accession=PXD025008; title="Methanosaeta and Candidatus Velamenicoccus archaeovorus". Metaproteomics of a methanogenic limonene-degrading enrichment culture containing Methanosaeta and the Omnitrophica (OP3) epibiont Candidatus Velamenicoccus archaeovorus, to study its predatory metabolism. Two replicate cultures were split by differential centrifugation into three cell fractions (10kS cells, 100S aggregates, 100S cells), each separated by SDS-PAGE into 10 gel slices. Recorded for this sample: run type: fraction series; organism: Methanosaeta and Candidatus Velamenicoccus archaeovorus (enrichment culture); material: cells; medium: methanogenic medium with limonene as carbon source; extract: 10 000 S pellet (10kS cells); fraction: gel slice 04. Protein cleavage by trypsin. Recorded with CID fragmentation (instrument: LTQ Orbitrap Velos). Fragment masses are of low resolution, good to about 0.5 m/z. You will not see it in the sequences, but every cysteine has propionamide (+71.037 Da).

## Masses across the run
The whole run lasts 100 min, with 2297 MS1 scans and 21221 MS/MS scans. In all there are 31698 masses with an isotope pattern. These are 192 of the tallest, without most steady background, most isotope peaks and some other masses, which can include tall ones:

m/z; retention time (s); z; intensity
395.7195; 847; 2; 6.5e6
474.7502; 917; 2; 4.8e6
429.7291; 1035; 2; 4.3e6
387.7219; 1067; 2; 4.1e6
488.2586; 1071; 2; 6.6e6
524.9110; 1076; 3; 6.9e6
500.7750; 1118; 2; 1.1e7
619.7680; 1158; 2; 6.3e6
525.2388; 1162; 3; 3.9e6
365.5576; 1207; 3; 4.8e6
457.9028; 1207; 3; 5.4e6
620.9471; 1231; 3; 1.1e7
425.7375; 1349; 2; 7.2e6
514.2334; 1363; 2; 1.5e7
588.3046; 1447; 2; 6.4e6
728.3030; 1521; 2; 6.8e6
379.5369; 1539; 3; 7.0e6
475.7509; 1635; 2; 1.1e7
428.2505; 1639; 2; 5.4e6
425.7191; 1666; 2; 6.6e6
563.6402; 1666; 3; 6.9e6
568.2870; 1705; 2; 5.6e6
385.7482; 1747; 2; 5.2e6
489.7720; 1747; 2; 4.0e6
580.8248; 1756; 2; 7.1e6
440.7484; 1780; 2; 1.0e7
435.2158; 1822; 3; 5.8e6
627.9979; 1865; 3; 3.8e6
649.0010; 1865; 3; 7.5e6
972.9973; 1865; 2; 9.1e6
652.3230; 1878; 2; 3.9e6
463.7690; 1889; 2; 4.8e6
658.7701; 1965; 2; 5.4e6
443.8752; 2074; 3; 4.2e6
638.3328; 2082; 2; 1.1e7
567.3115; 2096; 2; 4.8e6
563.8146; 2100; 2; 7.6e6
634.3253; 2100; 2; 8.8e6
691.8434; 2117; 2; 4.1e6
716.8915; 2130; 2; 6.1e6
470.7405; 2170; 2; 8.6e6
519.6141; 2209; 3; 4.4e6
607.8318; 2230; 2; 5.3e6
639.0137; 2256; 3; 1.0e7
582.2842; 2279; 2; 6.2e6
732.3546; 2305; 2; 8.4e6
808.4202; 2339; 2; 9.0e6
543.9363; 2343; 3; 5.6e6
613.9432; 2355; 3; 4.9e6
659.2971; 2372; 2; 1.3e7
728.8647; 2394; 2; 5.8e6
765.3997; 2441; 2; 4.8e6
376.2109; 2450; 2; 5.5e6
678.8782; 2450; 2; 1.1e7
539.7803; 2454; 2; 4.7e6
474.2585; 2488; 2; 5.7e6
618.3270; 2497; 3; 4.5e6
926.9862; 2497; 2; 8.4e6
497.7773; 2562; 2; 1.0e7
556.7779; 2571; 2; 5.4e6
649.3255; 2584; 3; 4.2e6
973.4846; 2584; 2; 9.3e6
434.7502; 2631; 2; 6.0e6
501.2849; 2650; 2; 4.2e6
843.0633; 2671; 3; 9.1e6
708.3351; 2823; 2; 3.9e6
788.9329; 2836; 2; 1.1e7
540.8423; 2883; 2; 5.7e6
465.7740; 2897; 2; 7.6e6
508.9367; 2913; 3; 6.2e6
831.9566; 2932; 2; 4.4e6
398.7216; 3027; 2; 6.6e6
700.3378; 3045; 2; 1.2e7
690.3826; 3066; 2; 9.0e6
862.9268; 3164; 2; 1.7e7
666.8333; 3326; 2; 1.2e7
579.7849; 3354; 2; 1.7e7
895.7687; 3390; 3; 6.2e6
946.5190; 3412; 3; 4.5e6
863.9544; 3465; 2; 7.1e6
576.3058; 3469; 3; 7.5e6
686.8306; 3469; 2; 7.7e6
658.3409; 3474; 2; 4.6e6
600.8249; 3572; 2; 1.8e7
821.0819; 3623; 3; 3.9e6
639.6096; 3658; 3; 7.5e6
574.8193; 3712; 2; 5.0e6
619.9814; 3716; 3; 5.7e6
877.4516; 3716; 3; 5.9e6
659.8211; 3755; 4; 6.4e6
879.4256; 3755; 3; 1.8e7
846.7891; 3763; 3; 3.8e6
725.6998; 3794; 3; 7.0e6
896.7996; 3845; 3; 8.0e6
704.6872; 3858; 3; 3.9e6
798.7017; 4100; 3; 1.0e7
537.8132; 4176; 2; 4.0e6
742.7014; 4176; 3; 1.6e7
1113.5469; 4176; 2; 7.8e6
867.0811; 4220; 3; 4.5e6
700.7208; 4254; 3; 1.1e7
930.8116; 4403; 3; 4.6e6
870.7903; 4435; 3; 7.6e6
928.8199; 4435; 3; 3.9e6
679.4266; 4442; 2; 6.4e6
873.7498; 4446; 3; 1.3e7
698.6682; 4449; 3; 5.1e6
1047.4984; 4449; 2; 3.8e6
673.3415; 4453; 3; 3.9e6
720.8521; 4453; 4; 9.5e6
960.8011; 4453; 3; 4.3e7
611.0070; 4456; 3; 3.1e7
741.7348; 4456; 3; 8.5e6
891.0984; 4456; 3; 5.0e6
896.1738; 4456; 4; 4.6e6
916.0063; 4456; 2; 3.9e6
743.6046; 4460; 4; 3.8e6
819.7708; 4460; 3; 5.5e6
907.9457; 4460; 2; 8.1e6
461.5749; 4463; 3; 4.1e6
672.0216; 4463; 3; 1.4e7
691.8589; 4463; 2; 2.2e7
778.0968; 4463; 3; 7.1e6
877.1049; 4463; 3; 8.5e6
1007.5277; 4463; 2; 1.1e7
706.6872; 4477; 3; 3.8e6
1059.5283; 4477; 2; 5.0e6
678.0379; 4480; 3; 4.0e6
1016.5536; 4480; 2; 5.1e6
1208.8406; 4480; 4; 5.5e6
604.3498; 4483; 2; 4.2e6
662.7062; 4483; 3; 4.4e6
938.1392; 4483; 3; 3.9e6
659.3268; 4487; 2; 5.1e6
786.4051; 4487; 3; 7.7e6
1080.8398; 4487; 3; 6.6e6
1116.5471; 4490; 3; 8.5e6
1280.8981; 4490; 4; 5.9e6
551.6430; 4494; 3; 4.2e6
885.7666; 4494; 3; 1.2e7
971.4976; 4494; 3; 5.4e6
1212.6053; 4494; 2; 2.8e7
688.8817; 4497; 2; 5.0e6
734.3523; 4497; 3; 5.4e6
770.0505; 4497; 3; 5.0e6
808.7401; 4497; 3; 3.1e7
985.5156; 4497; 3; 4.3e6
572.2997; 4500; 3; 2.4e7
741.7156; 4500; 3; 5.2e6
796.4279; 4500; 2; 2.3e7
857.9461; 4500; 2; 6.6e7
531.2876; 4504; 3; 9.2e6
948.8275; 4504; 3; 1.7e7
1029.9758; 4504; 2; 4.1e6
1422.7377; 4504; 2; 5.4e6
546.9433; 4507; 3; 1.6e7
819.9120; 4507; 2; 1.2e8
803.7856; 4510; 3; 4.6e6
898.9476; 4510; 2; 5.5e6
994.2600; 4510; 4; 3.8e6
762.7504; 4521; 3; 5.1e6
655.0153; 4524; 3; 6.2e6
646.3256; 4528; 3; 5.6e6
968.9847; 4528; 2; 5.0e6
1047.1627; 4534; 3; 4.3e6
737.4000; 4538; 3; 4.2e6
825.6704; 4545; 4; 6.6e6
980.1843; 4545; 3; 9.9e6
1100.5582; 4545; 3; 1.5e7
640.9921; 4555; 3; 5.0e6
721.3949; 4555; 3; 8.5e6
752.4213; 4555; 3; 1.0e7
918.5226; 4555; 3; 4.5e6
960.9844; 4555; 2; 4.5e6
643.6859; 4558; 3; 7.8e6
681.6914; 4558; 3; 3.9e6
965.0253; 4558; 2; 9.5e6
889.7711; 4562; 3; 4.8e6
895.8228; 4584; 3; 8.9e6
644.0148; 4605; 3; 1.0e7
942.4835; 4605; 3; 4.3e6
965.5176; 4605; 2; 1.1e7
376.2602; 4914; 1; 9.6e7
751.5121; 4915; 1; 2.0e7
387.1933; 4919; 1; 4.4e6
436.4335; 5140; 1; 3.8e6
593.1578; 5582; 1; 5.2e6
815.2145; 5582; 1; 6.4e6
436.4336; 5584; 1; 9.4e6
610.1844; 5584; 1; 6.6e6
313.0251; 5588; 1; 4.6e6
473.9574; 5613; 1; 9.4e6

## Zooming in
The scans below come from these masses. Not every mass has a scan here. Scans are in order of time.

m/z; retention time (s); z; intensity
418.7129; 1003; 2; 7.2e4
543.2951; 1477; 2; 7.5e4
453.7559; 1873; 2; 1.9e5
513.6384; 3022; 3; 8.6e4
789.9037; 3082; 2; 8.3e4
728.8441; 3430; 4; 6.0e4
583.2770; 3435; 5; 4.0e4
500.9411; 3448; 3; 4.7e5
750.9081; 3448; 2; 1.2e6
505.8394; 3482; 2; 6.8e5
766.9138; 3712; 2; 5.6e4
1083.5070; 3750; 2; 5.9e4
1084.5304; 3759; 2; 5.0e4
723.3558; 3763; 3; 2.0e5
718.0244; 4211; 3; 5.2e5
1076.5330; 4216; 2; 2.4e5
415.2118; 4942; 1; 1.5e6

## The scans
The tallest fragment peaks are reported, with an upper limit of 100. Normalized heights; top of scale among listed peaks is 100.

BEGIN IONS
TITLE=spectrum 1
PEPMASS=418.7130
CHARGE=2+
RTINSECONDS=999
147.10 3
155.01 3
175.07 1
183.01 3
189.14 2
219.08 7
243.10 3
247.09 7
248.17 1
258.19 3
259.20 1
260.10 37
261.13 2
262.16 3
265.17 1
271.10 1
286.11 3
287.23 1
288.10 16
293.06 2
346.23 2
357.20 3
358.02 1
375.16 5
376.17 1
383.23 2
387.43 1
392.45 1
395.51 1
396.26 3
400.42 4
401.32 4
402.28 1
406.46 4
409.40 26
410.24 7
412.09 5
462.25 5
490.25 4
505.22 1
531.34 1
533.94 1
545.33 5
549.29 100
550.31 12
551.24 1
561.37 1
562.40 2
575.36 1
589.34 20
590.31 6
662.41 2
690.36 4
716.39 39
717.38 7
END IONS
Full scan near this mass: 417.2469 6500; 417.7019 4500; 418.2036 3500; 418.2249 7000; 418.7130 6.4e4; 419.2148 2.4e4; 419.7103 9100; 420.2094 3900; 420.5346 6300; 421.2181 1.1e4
Identified fragments: 260.10 a2, 262.16 y2, 288.10 b2, 409.40 parent-H2O^2+, 549.29 y5, 550.31 y5 isotope, 662.41 y6, 690.36 b6
ID: CISSLDK - 0.99

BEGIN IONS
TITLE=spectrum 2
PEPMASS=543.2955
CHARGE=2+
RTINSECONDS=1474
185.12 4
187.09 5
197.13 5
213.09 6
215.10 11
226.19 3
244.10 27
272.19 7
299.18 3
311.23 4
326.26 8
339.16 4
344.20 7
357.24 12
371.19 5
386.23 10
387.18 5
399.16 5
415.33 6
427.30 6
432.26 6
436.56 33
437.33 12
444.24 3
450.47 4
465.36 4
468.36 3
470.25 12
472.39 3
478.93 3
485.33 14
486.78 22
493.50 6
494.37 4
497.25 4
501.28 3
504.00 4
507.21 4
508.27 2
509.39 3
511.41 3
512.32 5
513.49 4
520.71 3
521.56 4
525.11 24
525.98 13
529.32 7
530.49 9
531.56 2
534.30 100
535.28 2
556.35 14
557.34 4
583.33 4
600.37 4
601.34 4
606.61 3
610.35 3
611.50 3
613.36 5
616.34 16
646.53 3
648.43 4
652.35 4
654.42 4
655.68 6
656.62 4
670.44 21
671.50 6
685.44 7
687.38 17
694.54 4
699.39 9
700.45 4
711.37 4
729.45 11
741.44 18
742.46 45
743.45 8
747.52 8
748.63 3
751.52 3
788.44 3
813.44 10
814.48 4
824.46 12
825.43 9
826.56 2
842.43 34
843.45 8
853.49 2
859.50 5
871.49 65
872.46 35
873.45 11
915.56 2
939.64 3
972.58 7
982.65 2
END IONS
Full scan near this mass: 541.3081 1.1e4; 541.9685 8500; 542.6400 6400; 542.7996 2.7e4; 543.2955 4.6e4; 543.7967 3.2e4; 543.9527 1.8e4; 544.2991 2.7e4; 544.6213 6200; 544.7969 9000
Identified fragments: 187.09 a2, 197.13 b2-H2O, 215.10 b2, 226.19 y2-H2O, 244.10 y2, 326.26 b3-H2O, 344.20 b3, 357.24 y3, 436.56 y8^2+, 485.33 y4, 486.78 y9^2+, 512.32 b5-H2O, 534.30 parent-H2O^2+, 556.35 y5, 557.34 y5 isotope, 583.33 b6-H2O, 601.34 b6, 685.44 y6, 711.37 b7-H2O, 729.45 b7, 742.46 y7, 743.45 y7 isotope, 824.46 b8-H2O, 842.43 b8, 843.45 b8 isotope, 853.49 y8-H2O, 871.49 y8, 872.46 y8 isotope, 972.58 y9
ID: LTEGEAQIPK - 0.99

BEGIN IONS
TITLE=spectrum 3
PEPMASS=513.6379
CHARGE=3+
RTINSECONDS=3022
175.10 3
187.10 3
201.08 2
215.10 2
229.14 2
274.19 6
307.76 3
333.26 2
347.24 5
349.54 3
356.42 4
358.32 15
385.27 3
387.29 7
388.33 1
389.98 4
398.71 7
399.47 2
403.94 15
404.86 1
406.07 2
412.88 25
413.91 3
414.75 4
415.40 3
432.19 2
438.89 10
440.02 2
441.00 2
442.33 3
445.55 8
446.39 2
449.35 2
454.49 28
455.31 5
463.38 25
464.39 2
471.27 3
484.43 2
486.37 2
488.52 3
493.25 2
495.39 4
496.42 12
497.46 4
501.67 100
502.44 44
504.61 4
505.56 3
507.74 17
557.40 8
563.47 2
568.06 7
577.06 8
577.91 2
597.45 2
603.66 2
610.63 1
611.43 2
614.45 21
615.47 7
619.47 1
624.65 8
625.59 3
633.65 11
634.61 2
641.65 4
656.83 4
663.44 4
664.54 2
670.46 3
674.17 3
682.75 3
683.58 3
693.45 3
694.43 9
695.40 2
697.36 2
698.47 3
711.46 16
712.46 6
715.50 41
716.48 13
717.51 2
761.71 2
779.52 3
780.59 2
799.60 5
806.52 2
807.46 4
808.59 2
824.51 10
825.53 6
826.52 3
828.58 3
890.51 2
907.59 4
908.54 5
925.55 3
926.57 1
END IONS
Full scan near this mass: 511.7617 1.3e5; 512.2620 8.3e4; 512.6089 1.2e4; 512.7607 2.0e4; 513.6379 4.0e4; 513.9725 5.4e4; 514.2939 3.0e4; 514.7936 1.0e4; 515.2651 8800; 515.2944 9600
Identified fragments: 175.10 y1, 274.19 y2, 358.32 y6^2+, 387.29 y3, 388.33 y3 isotope, 403.94 b7-H2O^2+, 412.88 b7^2+, 454.49 b8-H2O^2+, 463.38 b8^2+, 507.74 parent-H2O^3+, 597.45 y5-NH3, 614.45 y5, 615.47 y5 isotope, 633.65 b11^2+, 694.43 b6-NH3, 695.40 b6-NH3 isotope, 711.46 b6, 712.46 b6 isotope, 715.50 y6, 716.48 y6 isotope, 824.51 b7, 825.53 b7 isotope, 828.58 y7, 925.55 b8, 926.57 b8 isotope
ID: QERPSLITLNLVR - 0.99

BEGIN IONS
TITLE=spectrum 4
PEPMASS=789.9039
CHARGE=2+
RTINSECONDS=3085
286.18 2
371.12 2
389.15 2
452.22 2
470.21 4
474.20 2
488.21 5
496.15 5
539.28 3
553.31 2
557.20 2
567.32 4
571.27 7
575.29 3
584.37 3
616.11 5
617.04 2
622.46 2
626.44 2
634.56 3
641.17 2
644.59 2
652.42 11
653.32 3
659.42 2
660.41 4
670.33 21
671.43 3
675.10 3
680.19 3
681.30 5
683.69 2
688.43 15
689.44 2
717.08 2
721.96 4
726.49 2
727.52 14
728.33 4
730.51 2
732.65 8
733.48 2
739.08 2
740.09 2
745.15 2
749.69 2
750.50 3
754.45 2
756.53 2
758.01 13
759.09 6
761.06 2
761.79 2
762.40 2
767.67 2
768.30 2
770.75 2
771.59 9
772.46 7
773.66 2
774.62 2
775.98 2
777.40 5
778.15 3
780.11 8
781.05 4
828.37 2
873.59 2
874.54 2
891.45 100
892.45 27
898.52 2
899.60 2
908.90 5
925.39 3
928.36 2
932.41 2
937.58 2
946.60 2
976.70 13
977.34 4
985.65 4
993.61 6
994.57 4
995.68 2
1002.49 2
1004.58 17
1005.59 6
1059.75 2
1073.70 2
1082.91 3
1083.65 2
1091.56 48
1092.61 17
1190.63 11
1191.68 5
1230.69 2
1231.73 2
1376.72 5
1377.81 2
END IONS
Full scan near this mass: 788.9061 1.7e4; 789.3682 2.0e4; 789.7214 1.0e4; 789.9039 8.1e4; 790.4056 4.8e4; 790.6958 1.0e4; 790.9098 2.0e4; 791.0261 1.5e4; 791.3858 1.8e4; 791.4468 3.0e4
Identified fragments: 389.15 b4, 470.21 b5-H2O, 488.21 b5, 496.15 y4, 557.20 b6-H2O, 567.32 y5, 575.29 b6, 670.33 b7-H2O, 671.43 b7-H2O isotope, 681.30 y6, 688.43 b7, 689.44 b7 isotope, 777.40 y7-NH3, 891.45 y8, 892.45 y8 isotope, 898.52 b9, 1004.58 y9, 1005.59 y9 isotope, 1091.56 y10, 1092.61 y10 isotope, 1190.63 y11, 1191.68 y11 isotope, 1376.72 y13, 1377.81 y13 isotope
ID: TTGEVSLPINASFDK - 0.99

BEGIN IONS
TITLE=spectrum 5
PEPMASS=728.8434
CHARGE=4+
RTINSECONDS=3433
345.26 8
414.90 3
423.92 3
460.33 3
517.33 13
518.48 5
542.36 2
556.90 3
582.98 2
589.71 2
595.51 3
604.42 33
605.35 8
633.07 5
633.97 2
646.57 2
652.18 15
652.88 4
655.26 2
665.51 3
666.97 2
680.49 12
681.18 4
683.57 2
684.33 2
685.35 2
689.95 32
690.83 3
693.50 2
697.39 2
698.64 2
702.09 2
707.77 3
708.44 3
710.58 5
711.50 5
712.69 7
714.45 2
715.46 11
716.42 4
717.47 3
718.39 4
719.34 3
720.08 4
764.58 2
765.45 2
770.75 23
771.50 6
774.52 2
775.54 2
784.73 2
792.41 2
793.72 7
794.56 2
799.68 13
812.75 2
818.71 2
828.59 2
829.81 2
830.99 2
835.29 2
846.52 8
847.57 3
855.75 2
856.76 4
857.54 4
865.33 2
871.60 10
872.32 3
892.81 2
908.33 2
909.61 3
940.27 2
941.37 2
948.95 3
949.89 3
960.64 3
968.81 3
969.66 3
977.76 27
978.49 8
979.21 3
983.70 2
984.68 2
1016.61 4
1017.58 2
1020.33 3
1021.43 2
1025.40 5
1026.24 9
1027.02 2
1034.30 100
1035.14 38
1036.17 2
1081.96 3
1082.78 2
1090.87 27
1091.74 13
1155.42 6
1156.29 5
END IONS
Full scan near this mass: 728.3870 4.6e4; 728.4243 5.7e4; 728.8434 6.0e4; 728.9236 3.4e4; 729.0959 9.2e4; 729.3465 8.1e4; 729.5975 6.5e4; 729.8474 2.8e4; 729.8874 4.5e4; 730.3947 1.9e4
Identified fragments: 345.26 y3, 460.33 y4, 517.33 y5, 518.48 y5 isotope, 604.42 y6, 605.35 y6 isotope, 652.18 b17^3+, 655.26 b5, 689.95 b18^3+, 715.46 y7-H2O, 770.75 b13^2+ or b20^3+, 792.41 b6, 799.68 b21^3+, 846.52 y8, 847.57 y8 isotope, 977.76 b17^2+, 1016.61 y10, 1017.58 y10 isotope, 1034.30 b18^2+, 1090.87 b19^2+
ID: WDSEHHPFTAPHPEDIGLLESGDLGR - 0.99

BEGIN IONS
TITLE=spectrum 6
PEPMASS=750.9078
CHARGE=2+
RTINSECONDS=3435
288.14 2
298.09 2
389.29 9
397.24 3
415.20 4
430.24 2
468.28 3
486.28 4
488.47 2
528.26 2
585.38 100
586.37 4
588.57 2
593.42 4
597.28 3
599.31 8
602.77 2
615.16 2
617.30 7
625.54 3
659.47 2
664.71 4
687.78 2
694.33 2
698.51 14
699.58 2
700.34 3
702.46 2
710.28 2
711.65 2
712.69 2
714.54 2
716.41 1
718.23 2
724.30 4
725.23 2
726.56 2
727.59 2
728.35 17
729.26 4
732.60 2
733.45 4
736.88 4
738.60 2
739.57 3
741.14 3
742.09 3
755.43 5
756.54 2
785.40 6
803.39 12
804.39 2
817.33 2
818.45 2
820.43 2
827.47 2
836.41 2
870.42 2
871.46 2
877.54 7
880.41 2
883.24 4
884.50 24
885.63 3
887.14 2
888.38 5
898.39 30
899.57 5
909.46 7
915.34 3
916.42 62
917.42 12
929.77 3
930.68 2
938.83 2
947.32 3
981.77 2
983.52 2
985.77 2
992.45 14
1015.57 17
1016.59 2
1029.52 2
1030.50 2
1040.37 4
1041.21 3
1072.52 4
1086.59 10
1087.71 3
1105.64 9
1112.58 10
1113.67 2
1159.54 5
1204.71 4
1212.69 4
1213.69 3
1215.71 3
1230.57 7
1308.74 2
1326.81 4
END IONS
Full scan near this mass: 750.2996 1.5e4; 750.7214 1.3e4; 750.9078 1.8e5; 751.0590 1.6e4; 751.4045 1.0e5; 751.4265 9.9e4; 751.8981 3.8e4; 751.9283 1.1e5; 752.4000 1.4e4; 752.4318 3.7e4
Identified fragments: 389.29 y3, 397.24 b4-H2O, 415.20 b4, 468.28 b5-H2O, 486.28 b5, 585.38 y5, 586.37 y5 isotope, 599.31 b6-H2O, 617.30 b6, 698.51 y6, 699.58 y6 isotope, 728.35 b7-H2O, 729.26 b7-H2O isotope, 755.43 y7, 756.54 y7 isotope, 785.40 b8-H2O, 803.39 b8, 804.39 b8 isotope, 884.50 y8, 885.63 y8 isotope, 898.39 b9-H2O, 899.57 b9-H2O isotope, 916.42 b9, 917.42 b9 isotope, 1015.57 y9, 1016.59 y9 isotope, 1086.59 y10, 1087.71 y10 isotope, 1112.58 b11, 1113.67 b11 isotope, 1215.71 y11, 1308.74 b13-H2O, 1326.81 b13
ID: ATLEAMEGLPVTIR - 0.99

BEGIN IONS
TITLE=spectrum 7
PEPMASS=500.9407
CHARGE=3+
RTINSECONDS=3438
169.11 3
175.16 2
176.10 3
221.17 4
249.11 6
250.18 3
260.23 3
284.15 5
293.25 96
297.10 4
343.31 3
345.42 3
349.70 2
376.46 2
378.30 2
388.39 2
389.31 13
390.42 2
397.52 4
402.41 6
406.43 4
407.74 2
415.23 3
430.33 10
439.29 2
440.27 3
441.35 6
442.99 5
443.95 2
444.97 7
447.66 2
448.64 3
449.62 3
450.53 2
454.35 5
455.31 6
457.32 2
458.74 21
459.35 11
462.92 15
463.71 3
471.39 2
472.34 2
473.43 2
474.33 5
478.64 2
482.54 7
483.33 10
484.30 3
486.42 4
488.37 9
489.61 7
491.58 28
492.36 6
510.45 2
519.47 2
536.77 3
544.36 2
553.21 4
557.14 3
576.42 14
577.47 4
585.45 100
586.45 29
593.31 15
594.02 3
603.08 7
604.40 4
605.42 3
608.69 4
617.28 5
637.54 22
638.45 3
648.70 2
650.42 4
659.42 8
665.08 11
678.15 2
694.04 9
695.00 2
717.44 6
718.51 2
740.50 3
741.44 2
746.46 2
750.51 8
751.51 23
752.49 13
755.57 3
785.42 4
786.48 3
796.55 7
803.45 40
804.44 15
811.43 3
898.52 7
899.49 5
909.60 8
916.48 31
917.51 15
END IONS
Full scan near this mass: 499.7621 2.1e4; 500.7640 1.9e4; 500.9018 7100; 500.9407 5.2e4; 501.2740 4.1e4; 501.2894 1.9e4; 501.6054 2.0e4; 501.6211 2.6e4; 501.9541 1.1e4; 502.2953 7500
Same neutral mass as scan 6, at another charge and at about the same time. Recurring here: scan 6's b4, b6, b8, b9, y3, y5 and y7.
Identified fragments: 175.16 y1, 293.25 y5^2+, 389.31 y3, 390.42 y3 isotope, 415.23 b4, 458.74 b9^2+, 488.37 y4, 585.45 y5, 586.45 y5 isotope, 617.28 b6, 665.08 y12^2+, 746.46 b7, 755.57 y7, 803.45 b8, 804.44 b8 isotope, 916.48 b9, 917.51 b9 isotope
ID: ATLEAMEGLPVTIR - 0.99

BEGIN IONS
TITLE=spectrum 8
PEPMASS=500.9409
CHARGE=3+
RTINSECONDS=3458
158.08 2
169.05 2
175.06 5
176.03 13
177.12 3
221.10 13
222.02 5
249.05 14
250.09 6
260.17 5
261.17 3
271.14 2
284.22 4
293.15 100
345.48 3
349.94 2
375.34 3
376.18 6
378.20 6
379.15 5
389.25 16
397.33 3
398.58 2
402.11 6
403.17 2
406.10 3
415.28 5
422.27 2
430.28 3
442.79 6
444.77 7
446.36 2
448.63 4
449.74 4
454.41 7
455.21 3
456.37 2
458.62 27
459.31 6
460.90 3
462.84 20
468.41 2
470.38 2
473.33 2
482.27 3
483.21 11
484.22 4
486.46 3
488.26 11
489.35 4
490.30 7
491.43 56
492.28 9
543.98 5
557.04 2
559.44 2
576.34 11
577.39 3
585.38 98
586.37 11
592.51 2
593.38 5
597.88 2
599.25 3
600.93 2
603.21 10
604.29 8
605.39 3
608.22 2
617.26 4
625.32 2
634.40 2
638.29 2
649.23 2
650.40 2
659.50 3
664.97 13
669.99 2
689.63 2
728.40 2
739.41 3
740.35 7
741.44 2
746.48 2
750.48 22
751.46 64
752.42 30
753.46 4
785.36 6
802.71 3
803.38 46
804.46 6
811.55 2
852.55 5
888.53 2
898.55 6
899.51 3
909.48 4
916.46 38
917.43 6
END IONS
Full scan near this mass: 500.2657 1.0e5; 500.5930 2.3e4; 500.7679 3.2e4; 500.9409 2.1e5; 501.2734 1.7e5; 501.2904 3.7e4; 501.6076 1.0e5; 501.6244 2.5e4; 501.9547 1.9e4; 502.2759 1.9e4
The same neutral mass as scan 6, at another charge and at about the same time. Recurring here: that scan's b4, b6, b8, b9, y3 and y5.
Identified fragments: 175.06 y1, 293.15 y5^2+, 378.20 y7^2+, 389.25 y3, 415.28 b4, 442.79 y8^2+, 458.62 b9^2+, 488.26 y4, 489.35 y4 isotope, 585.38 y5, 586.37 y5 isotope, 617.26 b6, 664.97 y12^2+, 803.38 b8, 804.46 b8 isotope, 916.46 b9, 917.43 b9 isotope
ID: ATLEAMEGLPVTIR - 0.99

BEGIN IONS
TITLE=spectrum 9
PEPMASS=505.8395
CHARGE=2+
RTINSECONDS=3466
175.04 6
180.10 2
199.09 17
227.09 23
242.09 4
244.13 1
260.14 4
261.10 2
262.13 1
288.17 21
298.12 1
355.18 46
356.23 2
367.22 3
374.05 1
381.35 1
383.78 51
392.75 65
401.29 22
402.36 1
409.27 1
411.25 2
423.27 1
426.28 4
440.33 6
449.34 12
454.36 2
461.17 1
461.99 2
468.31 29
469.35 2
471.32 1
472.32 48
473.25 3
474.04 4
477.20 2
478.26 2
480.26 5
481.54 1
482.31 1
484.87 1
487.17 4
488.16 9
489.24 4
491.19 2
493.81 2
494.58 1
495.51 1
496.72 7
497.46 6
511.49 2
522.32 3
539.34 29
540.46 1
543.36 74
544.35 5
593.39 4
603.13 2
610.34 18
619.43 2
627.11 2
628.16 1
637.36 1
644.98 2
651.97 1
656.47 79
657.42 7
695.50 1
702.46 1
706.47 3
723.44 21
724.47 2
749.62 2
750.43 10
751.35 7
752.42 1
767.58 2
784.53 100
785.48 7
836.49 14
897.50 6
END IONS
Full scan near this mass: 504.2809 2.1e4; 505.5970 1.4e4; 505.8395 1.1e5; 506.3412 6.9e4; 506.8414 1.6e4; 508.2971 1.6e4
Identified fragments: 175.04 y1, 199.09 a2, 227.09 b2, 288.17 y2, 355.18 b3, 356.23 b3 isotope, 392.75 y7^2+, 401.29 y3, 402.36 y3 isotope, 440.33 a4, 449.34 y8^2+, 468.31 b4, 469.35 b4 isotope, 472.32 y4, 473.25 y4 isotope, 522.32 b5-NH3, 539.34 b5, 540.46 b5 isotope, 543.36 y5, 544.35 y5 isotope, 593.39 b6-NH3, 610.34 b6, 656.47 y6, 657.42 y6 isotope, 706.47 b7-NH3, 723.44 b7, 724.47 b7 isotope, 784.53 y7, 785.48 y7 isotope, 836.49 b8, 897.50 y8
ID: ILQIAALIR - 0.99

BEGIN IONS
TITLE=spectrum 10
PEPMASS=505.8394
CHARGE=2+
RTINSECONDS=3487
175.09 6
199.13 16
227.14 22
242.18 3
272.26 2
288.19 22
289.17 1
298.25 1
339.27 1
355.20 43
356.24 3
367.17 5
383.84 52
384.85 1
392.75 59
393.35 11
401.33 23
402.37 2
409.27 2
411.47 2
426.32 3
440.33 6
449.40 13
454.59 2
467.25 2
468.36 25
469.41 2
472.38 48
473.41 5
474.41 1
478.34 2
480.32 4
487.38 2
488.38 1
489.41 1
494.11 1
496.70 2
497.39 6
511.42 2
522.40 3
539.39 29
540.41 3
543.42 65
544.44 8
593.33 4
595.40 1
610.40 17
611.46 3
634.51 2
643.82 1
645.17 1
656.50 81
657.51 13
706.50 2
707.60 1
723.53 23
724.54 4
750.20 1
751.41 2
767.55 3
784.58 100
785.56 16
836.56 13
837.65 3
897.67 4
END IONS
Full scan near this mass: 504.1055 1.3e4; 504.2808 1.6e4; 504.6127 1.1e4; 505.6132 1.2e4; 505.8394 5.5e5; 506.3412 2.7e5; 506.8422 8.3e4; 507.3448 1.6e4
Same precursor as scan 9 and at about the same time. The peaks in common include scan 9's y3, y4, y5, y6, y7, y7^2+, y8 and y8^2+.
Identified fragments: 175.09 y1, 199.13 a2, 227.14 b2, 288.19 y2, 355.20 b3, 356.24 b3 isotope, 392.75 y7^2+, 401.33 y3, 402.37 y3 isotope, 440.33 a4, 449.40 y8^2+, 468.36 b4, 469.41 b4 isotope, 472.38 y4, 473.41 y4 isotope, 522.40 b5-NH3, 539.39 b5, 540.41 b5 isotope, 543.42 y5, 544.44 y5 isotope, 593.33 b6-NH3, 610.40 b6, 611.46 b6 isotope, 656.50 y6, 657.51 y6 isotope, 706.50 b7-NH3, 707.60 b7-NH3 isotope, 723.53 b7, 724.54 b7 isotope, 767.55 y7-NH3, 784.58 y7, 785.56 y7 isotope, 836.56 b8, 837.65 b8 isotope, 897.67 y8
ID: ILQIAALIR - 0.99

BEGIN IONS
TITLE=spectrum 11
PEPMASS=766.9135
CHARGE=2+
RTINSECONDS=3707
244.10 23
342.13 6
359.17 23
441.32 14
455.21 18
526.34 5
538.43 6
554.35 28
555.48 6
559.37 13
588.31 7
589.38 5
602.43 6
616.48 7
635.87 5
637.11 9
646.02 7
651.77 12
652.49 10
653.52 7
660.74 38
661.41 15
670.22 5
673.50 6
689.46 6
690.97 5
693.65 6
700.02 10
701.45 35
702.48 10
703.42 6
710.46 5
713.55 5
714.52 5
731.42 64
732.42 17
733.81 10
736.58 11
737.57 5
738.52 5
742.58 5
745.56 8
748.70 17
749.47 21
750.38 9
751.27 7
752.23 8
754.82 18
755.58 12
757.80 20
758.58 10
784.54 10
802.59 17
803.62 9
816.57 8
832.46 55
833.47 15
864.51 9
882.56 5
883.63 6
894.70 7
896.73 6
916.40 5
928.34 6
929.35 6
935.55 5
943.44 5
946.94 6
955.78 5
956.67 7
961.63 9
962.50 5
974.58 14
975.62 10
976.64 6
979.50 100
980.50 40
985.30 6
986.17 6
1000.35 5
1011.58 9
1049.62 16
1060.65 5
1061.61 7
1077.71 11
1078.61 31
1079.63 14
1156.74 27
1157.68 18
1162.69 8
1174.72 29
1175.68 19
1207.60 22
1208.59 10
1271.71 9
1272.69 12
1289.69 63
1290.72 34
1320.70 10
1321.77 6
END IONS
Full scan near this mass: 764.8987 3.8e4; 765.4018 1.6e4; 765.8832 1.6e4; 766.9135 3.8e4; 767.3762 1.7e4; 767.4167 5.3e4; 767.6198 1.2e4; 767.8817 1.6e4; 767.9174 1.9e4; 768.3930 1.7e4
Identified fragments: 244.10 y2, 342.13 y3-NH3, 359.17 y3, 455.21 b4, 526.34 a5, 554.35 b5, 555.48 b5 isotope, 559.37 y5, 616.48 y6, 660.74 y12^2+, 673.50 a6, 701.45 b6, 702.48 b6 isotope, 710.46 y13^2+, 731.42 y7, 732.42 y7 isotope, 757.80 parent-H2O^2+, 784.54 b7-H2O, 802.59 b7, 803.62 b7 isotope, 832.46 y8, 833.47 y8 isotope, 956.67 b9-H2O, 974.58 b9, 975.62 b9 isotope, 979.50 y9, 980.50 y9 isotope, 1061.61 b10, 1078.61 y10, 1079.63 y10 isotope, 1156.74 b11-H2O, 1157.68 b11-H2O isotope, 1174.72 b11, 1175.68 b11 isotope, 1207.60 y11, 1208.59 y11 isotope, 1271.71 b12-H2O, 1272.69 b12-NH3, 1289.69 b12, 1290.72 b12 isotope, 1320.70 y12, 1321.77 y12 isotope
ID: LVIEVFTN[Deamidated]GSIDPK - 0.95

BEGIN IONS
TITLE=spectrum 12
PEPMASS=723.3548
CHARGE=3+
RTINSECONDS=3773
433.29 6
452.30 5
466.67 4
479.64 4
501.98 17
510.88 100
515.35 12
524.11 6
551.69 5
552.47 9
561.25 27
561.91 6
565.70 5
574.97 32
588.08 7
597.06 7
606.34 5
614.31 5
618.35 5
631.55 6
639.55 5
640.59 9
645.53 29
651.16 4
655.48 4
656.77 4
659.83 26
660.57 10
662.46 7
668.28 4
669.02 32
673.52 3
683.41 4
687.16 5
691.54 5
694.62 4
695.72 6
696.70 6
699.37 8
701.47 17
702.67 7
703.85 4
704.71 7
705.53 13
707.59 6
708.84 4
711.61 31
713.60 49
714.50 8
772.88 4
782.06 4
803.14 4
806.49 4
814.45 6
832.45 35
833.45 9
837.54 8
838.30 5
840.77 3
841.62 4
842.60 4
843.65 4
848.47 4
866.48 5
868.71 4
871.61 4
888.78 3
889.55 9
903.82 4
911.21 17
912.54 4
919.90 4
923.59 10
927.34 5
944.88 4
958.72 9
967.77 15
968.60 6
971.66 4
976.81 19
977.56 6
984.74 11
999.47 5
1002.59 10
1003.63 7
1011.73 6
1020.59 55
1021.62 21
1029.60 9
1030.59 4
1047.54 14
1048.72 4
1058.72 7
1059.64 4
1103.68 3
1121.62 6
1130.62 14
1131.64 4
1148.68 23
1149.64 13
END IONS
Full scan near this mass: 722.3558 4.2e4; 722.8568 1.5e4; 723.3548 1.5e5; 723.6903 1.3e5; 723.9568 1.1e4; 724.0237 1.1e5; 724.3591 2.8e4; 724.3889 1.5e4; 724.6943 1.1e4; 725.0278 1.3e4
Identified fragments: 433.29 y4, 501.98 y10-H2O^2+, 510.88 y10^2+, 515.35 b10-H2O^2+, 552.47 y11-H2O^2+, 561.25 y5 or y11^2+, 574.97 b11^2+, 606.34 b5, 640.59 y13^2+, 662.46 y6, 669.02 y14^2+, 701.47 y7-H2O or b6-H2O, 832.45 b7, 833.45 b7 isotope, 837.54 y17-H2O^2+, 866.48 y8, 889.55 b8, 911.21 y18-H2O^2+, 923.59 y9, 976.81 y19^2+, 1002.59 b20-H2O^2+ or y10-H2O, 1020.59 y10, 1021.62 y10 isotope, 1029.60 b10-H2O, 1030.59 b10-H2O isotope, 1047.54 b10, 1048.72 b10 isotope, 1121.62 y11, 1130.62 b11-H2O, 1131.64 b11-H2O isotope, 1148.68 b11, 1149.64 b11 isotope
ID: SEIM[Oxidation]ELLGSATPGFGTQAQSK - 0.99

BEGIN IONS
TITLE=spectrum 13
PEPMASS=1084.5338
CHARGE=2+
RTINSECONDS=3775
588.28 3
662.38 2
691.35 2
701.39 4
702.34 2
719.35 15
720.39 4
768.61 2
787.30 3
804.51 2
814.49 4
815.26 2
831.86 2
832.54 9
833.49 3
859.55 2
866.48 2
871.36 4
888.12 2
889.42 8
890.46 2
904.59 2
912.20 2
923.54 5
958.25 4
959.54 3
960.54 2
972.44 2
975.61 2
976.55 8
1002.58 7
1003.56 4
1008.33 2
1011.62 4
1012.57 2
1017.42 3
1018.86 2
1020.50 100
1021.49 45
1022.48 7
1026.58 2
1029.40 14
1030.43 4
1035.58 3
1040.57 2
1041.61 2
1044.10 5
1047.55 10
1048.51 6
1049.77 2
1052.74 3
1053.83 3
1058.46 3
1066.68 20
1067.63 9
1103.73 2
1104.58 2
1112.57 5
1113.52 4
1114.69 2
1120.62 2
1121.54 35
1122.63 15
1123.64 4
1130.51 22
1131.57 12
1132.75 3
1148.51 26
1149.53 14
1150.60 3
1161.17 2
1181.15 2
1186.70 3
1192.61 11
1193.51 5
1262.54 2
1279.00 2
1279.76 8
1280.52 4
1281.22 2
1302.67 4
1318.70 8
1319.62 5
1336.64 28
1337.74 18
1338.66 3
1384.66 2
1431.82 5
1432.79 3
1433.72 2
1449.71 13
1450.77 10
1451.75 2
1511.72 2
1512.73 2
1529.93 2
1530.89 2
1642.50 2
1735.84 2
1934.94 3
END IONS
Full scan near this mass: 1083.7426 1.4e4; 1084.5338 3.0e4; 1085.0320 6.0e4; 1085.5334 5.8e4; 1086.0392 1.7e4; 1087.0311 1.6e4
Same neutral mass as scan 12, in a different charge state and at about the same time. Shared peaks include that scan's b8, b10, b11, y6, y8, y9, y10 and y11.
Identified fragments: 588.28 b5-H2O, 662.38 y6, 719.35 b6 or y7, 814.49 b7-H2O, 832.54 b7, 833.49 b7 isotope, 866.48 y8, 871.36 b8-H2O, 889.42 b8, 890.46 b8 isotope, 923.54 y9, 1002.58 y10-H2O, 1020.50 y10, 1021.49 y10 isotope, 1029.40 b10-H2O, 1030.43 b10-H2O isotope, 1047.55 b10, 1048.51 b10 isotope, 1104.58 y11-NH3, 1121.54 y11, 1122.63 y11 isotope, 1130.51 b11-H2O, 1131.57 b11-H2O isotope, 1148.51 b11, 1149.53 b11 isotope, 1192.61 y12, 1193.51 y12 isotope, 1279.76 y13, 1302.67 b13, 1318.70 y14-H2O, 1336.64 y14, 1337.74 y14 isotope, 1449.71 y15 or b14, 1735.84 b17
ID: SEIM[Oxidation]ELLGSATPGFGTQAQSK - 0.99

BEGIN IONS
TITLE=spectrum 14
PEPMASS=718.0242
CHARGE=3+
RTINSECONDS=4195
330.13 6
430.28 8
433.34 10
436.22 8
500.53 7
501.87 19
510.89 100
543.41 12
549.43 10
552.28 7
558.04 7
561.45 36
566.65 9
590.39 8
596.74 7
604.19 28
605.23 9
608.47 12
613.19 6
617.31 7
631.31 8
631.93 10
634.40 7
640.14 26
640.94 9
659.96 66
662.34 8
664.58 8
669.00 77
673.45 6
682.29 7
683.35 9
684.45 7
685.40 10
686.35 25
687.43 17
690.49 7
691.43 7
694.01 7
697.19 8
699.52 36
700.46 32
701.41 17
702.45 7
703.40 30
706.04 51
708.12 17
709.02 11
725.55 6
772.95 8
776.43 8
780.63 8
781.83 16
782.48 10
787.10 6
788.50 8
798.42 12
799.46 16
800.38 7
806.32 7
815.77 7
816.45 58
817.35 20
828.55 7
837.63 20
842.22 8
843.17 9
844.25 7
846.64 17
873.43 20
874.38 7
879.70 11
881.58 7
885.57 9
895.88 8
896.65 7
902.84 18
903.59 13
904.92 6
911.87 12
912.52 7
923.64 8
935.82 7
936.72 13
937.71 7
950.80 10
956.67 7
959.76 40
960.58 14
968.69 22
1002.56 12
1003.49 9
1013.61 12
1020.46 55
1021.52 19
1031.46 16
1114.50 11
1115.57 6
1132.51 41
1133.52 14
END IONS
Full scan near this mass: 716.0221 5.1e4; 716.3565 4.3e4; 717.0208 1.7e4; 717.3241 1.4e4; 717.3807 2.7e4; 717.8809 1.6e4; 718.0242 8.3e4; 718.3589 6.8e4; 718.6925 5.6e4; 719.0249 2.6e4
Compared with scan 12, the neutral mass is about 15.99 Da lighter. Recurring here: scan 12's y4, y6, y9, y10, y10^2+ and y14^2+. Moved by the same mass: scan 12's b5 to 590.39, b7 to 816.45, b8 to 873.43, b10 to 1031.46, b11 to 1132.51.
Identified fragments: 330.13 b3, 433.34 y4, 510.89 y10^2+, 561.45 y5 or y11^2+, 590.39 b5, 596.74 y12^2+, 662.34 y6, 669.00 y14^2+, 685.40 b6-H2O, 703.40 b6, 725.55 y15^2+, 781.83 y16^2+, 798.42 b7-H2O, 816.45 b7, 817.35 b7 isotope, 846.64 y17^2+, 873.43 b8, 874.38 b8 isotope, 895.88 b18^2+, 911.87 y18^2+, 923.64 y9, 959.76 b19^2+ or y19-H2O^2+, 968.69 y19^2+, 1020.46 y10, 1021.52 y10 isotope, 1031.46 b10, 1132.51 b11, 1133.52 b11 isotope
ID: SEIMELLGSATPGFGTQAQSK - 0.99

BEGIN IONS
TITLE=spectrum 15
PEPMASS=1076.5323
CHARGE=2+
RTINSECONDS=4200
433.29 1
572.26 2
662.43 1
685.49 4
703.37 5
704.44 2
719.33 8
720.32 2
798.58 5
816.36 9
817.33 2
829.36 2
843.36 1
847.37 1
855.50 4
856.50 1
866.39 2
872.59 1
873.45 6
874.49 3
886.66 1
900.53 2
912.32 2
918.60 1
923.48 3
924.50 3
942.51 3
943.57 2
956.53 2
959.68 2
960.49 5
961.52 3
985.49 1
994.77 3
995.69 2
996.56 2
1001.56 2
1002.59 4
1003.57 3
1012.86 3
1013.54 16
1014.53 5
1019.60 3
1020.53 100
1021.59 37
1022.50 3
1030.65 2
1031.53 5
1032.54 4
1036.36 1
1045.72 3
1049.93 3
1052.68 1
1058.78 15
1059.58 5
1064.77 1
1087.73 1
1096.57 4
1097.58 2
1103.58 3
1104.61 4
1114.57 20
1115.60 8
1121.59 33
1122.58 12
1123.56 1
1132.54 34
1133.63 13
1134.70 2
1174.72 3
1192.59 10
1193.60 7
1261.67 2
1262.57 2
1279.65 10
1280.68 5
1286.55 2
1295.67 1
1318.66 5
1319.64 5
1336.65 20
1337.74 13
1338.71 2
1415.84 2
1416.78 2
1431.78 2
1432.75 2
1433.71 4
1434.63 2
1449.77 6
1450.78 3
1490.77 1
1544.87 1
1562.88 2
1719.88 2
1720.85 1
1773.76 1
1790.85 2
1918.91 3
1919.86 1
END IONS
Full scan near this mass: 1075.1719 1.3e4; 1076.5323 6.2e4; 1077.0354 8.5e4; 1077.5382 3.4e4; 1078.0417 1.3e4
The same neutral mass as scan 14, at another charge and at about the same time. Shared peaks include that scan's b6, b7, b8, b10, b11, y9 and y10.
Identified fragments: 572.26 b5-H2O, 703.37 b6, 704.44 b6 isotope, 719.33 y7, 720.32 y7 isotope, 816.36 b7, 817.33 b7 isotope, 855.50 b8-H2O, 856.50 b8-H2O isotope, 873.45 b8, 874.49 b8 isotope, 923.48 y9, 942.51 b9-H2O, 943.57 b9-H2O isotope, 960.49 b9, 961.52 b9 isotope, 1002.59 y10-H2O, 1013.54 b10-H2O, 1020.53 y10, 1021.59 y10 isotope, 1031.53 b10, 1032.54 b10 isotope, 1103.58 y11-H2O, 1114.57 b11-H2O, 1115.60 b11-H2O isotope, 1121.59 y11, 1122.58 y11 isotope, 1132.54 b11, 1133.63 b11 isotope, 1174.72 y12-H2O, 1192.59 y12, 1193.60 y12 isotope, 1279.65 y13, 1280.68 y13 isotope, 1318.66 y14-H2O, 1336.65 y14, 1337.74 y14 isotope, 1415.84 b14-H2O, 1416.78 b14-H2O isotope, 1431.78 y15-H2O, 1433.71 b14, 1434.63 b14 isotope, 1449.77 y15, 1450.78 y15 isotope, 1490.77 b15, 1562.88 y16, 1719.88 b17, 1720.85 b17 isotope, 1790.85 b18, 1918.91 b19, 1919.86 b19 isotope
ID: SEIMELLGSATPGFGTQAQSK - 0.99

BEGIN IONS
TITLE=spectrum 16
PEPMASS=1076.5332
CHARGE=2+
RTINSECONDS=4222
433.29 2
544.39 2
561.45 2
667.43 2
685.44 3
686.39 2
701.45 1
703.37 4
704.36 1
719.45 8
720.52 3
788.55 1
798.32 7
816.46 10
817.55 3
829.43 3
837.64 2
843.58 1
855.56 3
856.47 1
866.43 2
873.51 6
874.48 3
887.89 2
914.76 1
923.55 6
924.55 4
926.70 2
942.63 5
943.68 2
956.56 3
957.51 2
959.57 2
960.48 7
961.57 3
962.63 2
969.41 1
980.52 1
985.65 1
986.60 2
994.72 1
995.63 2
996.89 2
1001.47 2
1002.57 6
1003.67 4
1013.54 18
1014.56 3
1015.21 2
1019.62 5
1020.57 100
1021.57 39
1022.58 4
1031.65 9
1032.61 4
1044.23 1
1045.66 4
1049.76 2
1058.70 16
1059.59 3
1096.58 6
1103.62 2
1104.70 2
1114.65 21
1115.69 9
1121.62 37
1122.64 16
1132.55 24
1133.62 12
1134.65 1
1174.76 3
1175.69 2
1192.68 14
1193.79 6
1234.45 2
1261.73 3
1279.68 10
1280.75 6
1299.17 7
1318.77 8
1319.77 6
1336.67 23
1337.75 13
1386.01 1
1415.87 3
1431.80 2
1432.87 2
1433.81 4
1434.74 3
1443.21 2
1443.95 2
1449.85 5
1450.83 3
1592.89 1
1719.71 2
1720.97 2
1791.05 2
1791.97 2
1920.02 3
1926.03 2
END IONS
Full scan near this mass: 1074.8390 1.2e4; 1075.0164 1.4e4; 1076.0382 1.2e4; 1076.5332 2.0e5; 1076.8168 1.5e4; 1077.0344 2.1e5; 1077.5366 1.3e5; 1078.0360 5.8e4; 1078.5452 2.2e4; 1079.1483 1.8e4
The same neutral mass as scan 14, in a different charge state and at about the same time. The peaks in common include that scan's b6, b7, b8, b10, b11, y9 and y10.
Identified fragments: 685.44 b6-H2O, 703.37 b6, 704.36 b6 isotope, 719.45 y7, 720.52 y7 isotope, 816.46 b7, 817.55 b7 isotope, 855.56 b8-H2O, 856.47 b8-H2O isotope, 866.43 y8, 873.51 b8, 874.48 b8 isotope, 923.55 y9, 924.55 y9 isotope, 942.63 b9-H2O, 943.68 b9-H2O isotope, 960.48 b9, 961.57 b9 isotope, 1002.57 y10-H2O, 1003.67 y10-H2O isotope, 1013.54 b10-H2O, 1020.57 y10, 1021.57 y10 isotope, 1031.65 b10, 1032.61 b10 isotope, 1103.62 y11-H2O, 1114.65 b11-H2O, 1115.69 b11-H2O isotope, 1121.62 y11, 1122.64 y11 isotope, 1132.55 b11, 1133.62 b11 isotope, 1174.76 y12-H2O, 1192.68 y12, 1193.79 y12 isotope, 1261.73 y13-H2O, 1279.68 y13, 1280.75 y13 isotope, 1318.77 y14-H2O, 1336.67 y14, 1337.75 y14 isotope, 1415.87 b14-H2O, 1431.80 y15-H2O, 1432.87 y15-H2O isotope, 1433.81 b14, 1434.74 b14 isotope, 1449.85 y15, 1450.83 y15 isotope
ID: SEIMELLGSATPGFGTQAQSK - 0.99

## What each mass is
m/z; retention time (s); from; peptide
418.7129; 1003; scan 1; CISSLDK
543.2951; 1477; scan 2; LTEGEAQIPK
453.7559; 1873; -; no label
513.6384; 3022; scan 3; QERPSLITLNLVR
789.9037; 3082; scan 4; TTGEVSLPINASFDK
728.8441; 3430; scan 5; WDSEHHPFTAPHPEDIGLLESGDLGR
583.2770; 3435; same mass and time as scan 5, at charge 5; WDSEHHPFTAPHPEDIGLLESGDLGR
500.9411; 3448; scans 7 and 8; ATLEAMEGLPVTIR
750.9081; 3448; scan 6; ATLEAMEGLPVTIR
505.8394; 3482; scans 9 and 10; ILQIAALIR
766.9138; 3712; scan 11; LVIEVFTN[Deamidated]GSIDPK
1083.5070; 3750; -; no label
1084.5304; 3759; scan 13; SEIM[Oxidation]ELLGSATPGFGTQAQSK
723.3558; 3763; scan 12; SEIM[Oxidation]ELLGSATPGFGTQAQSK
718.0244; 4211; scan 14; SEIMELLGSATPGFGTQAQSK
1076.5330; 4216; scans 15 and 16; SEIMELLGSATPGFGTQAQSK
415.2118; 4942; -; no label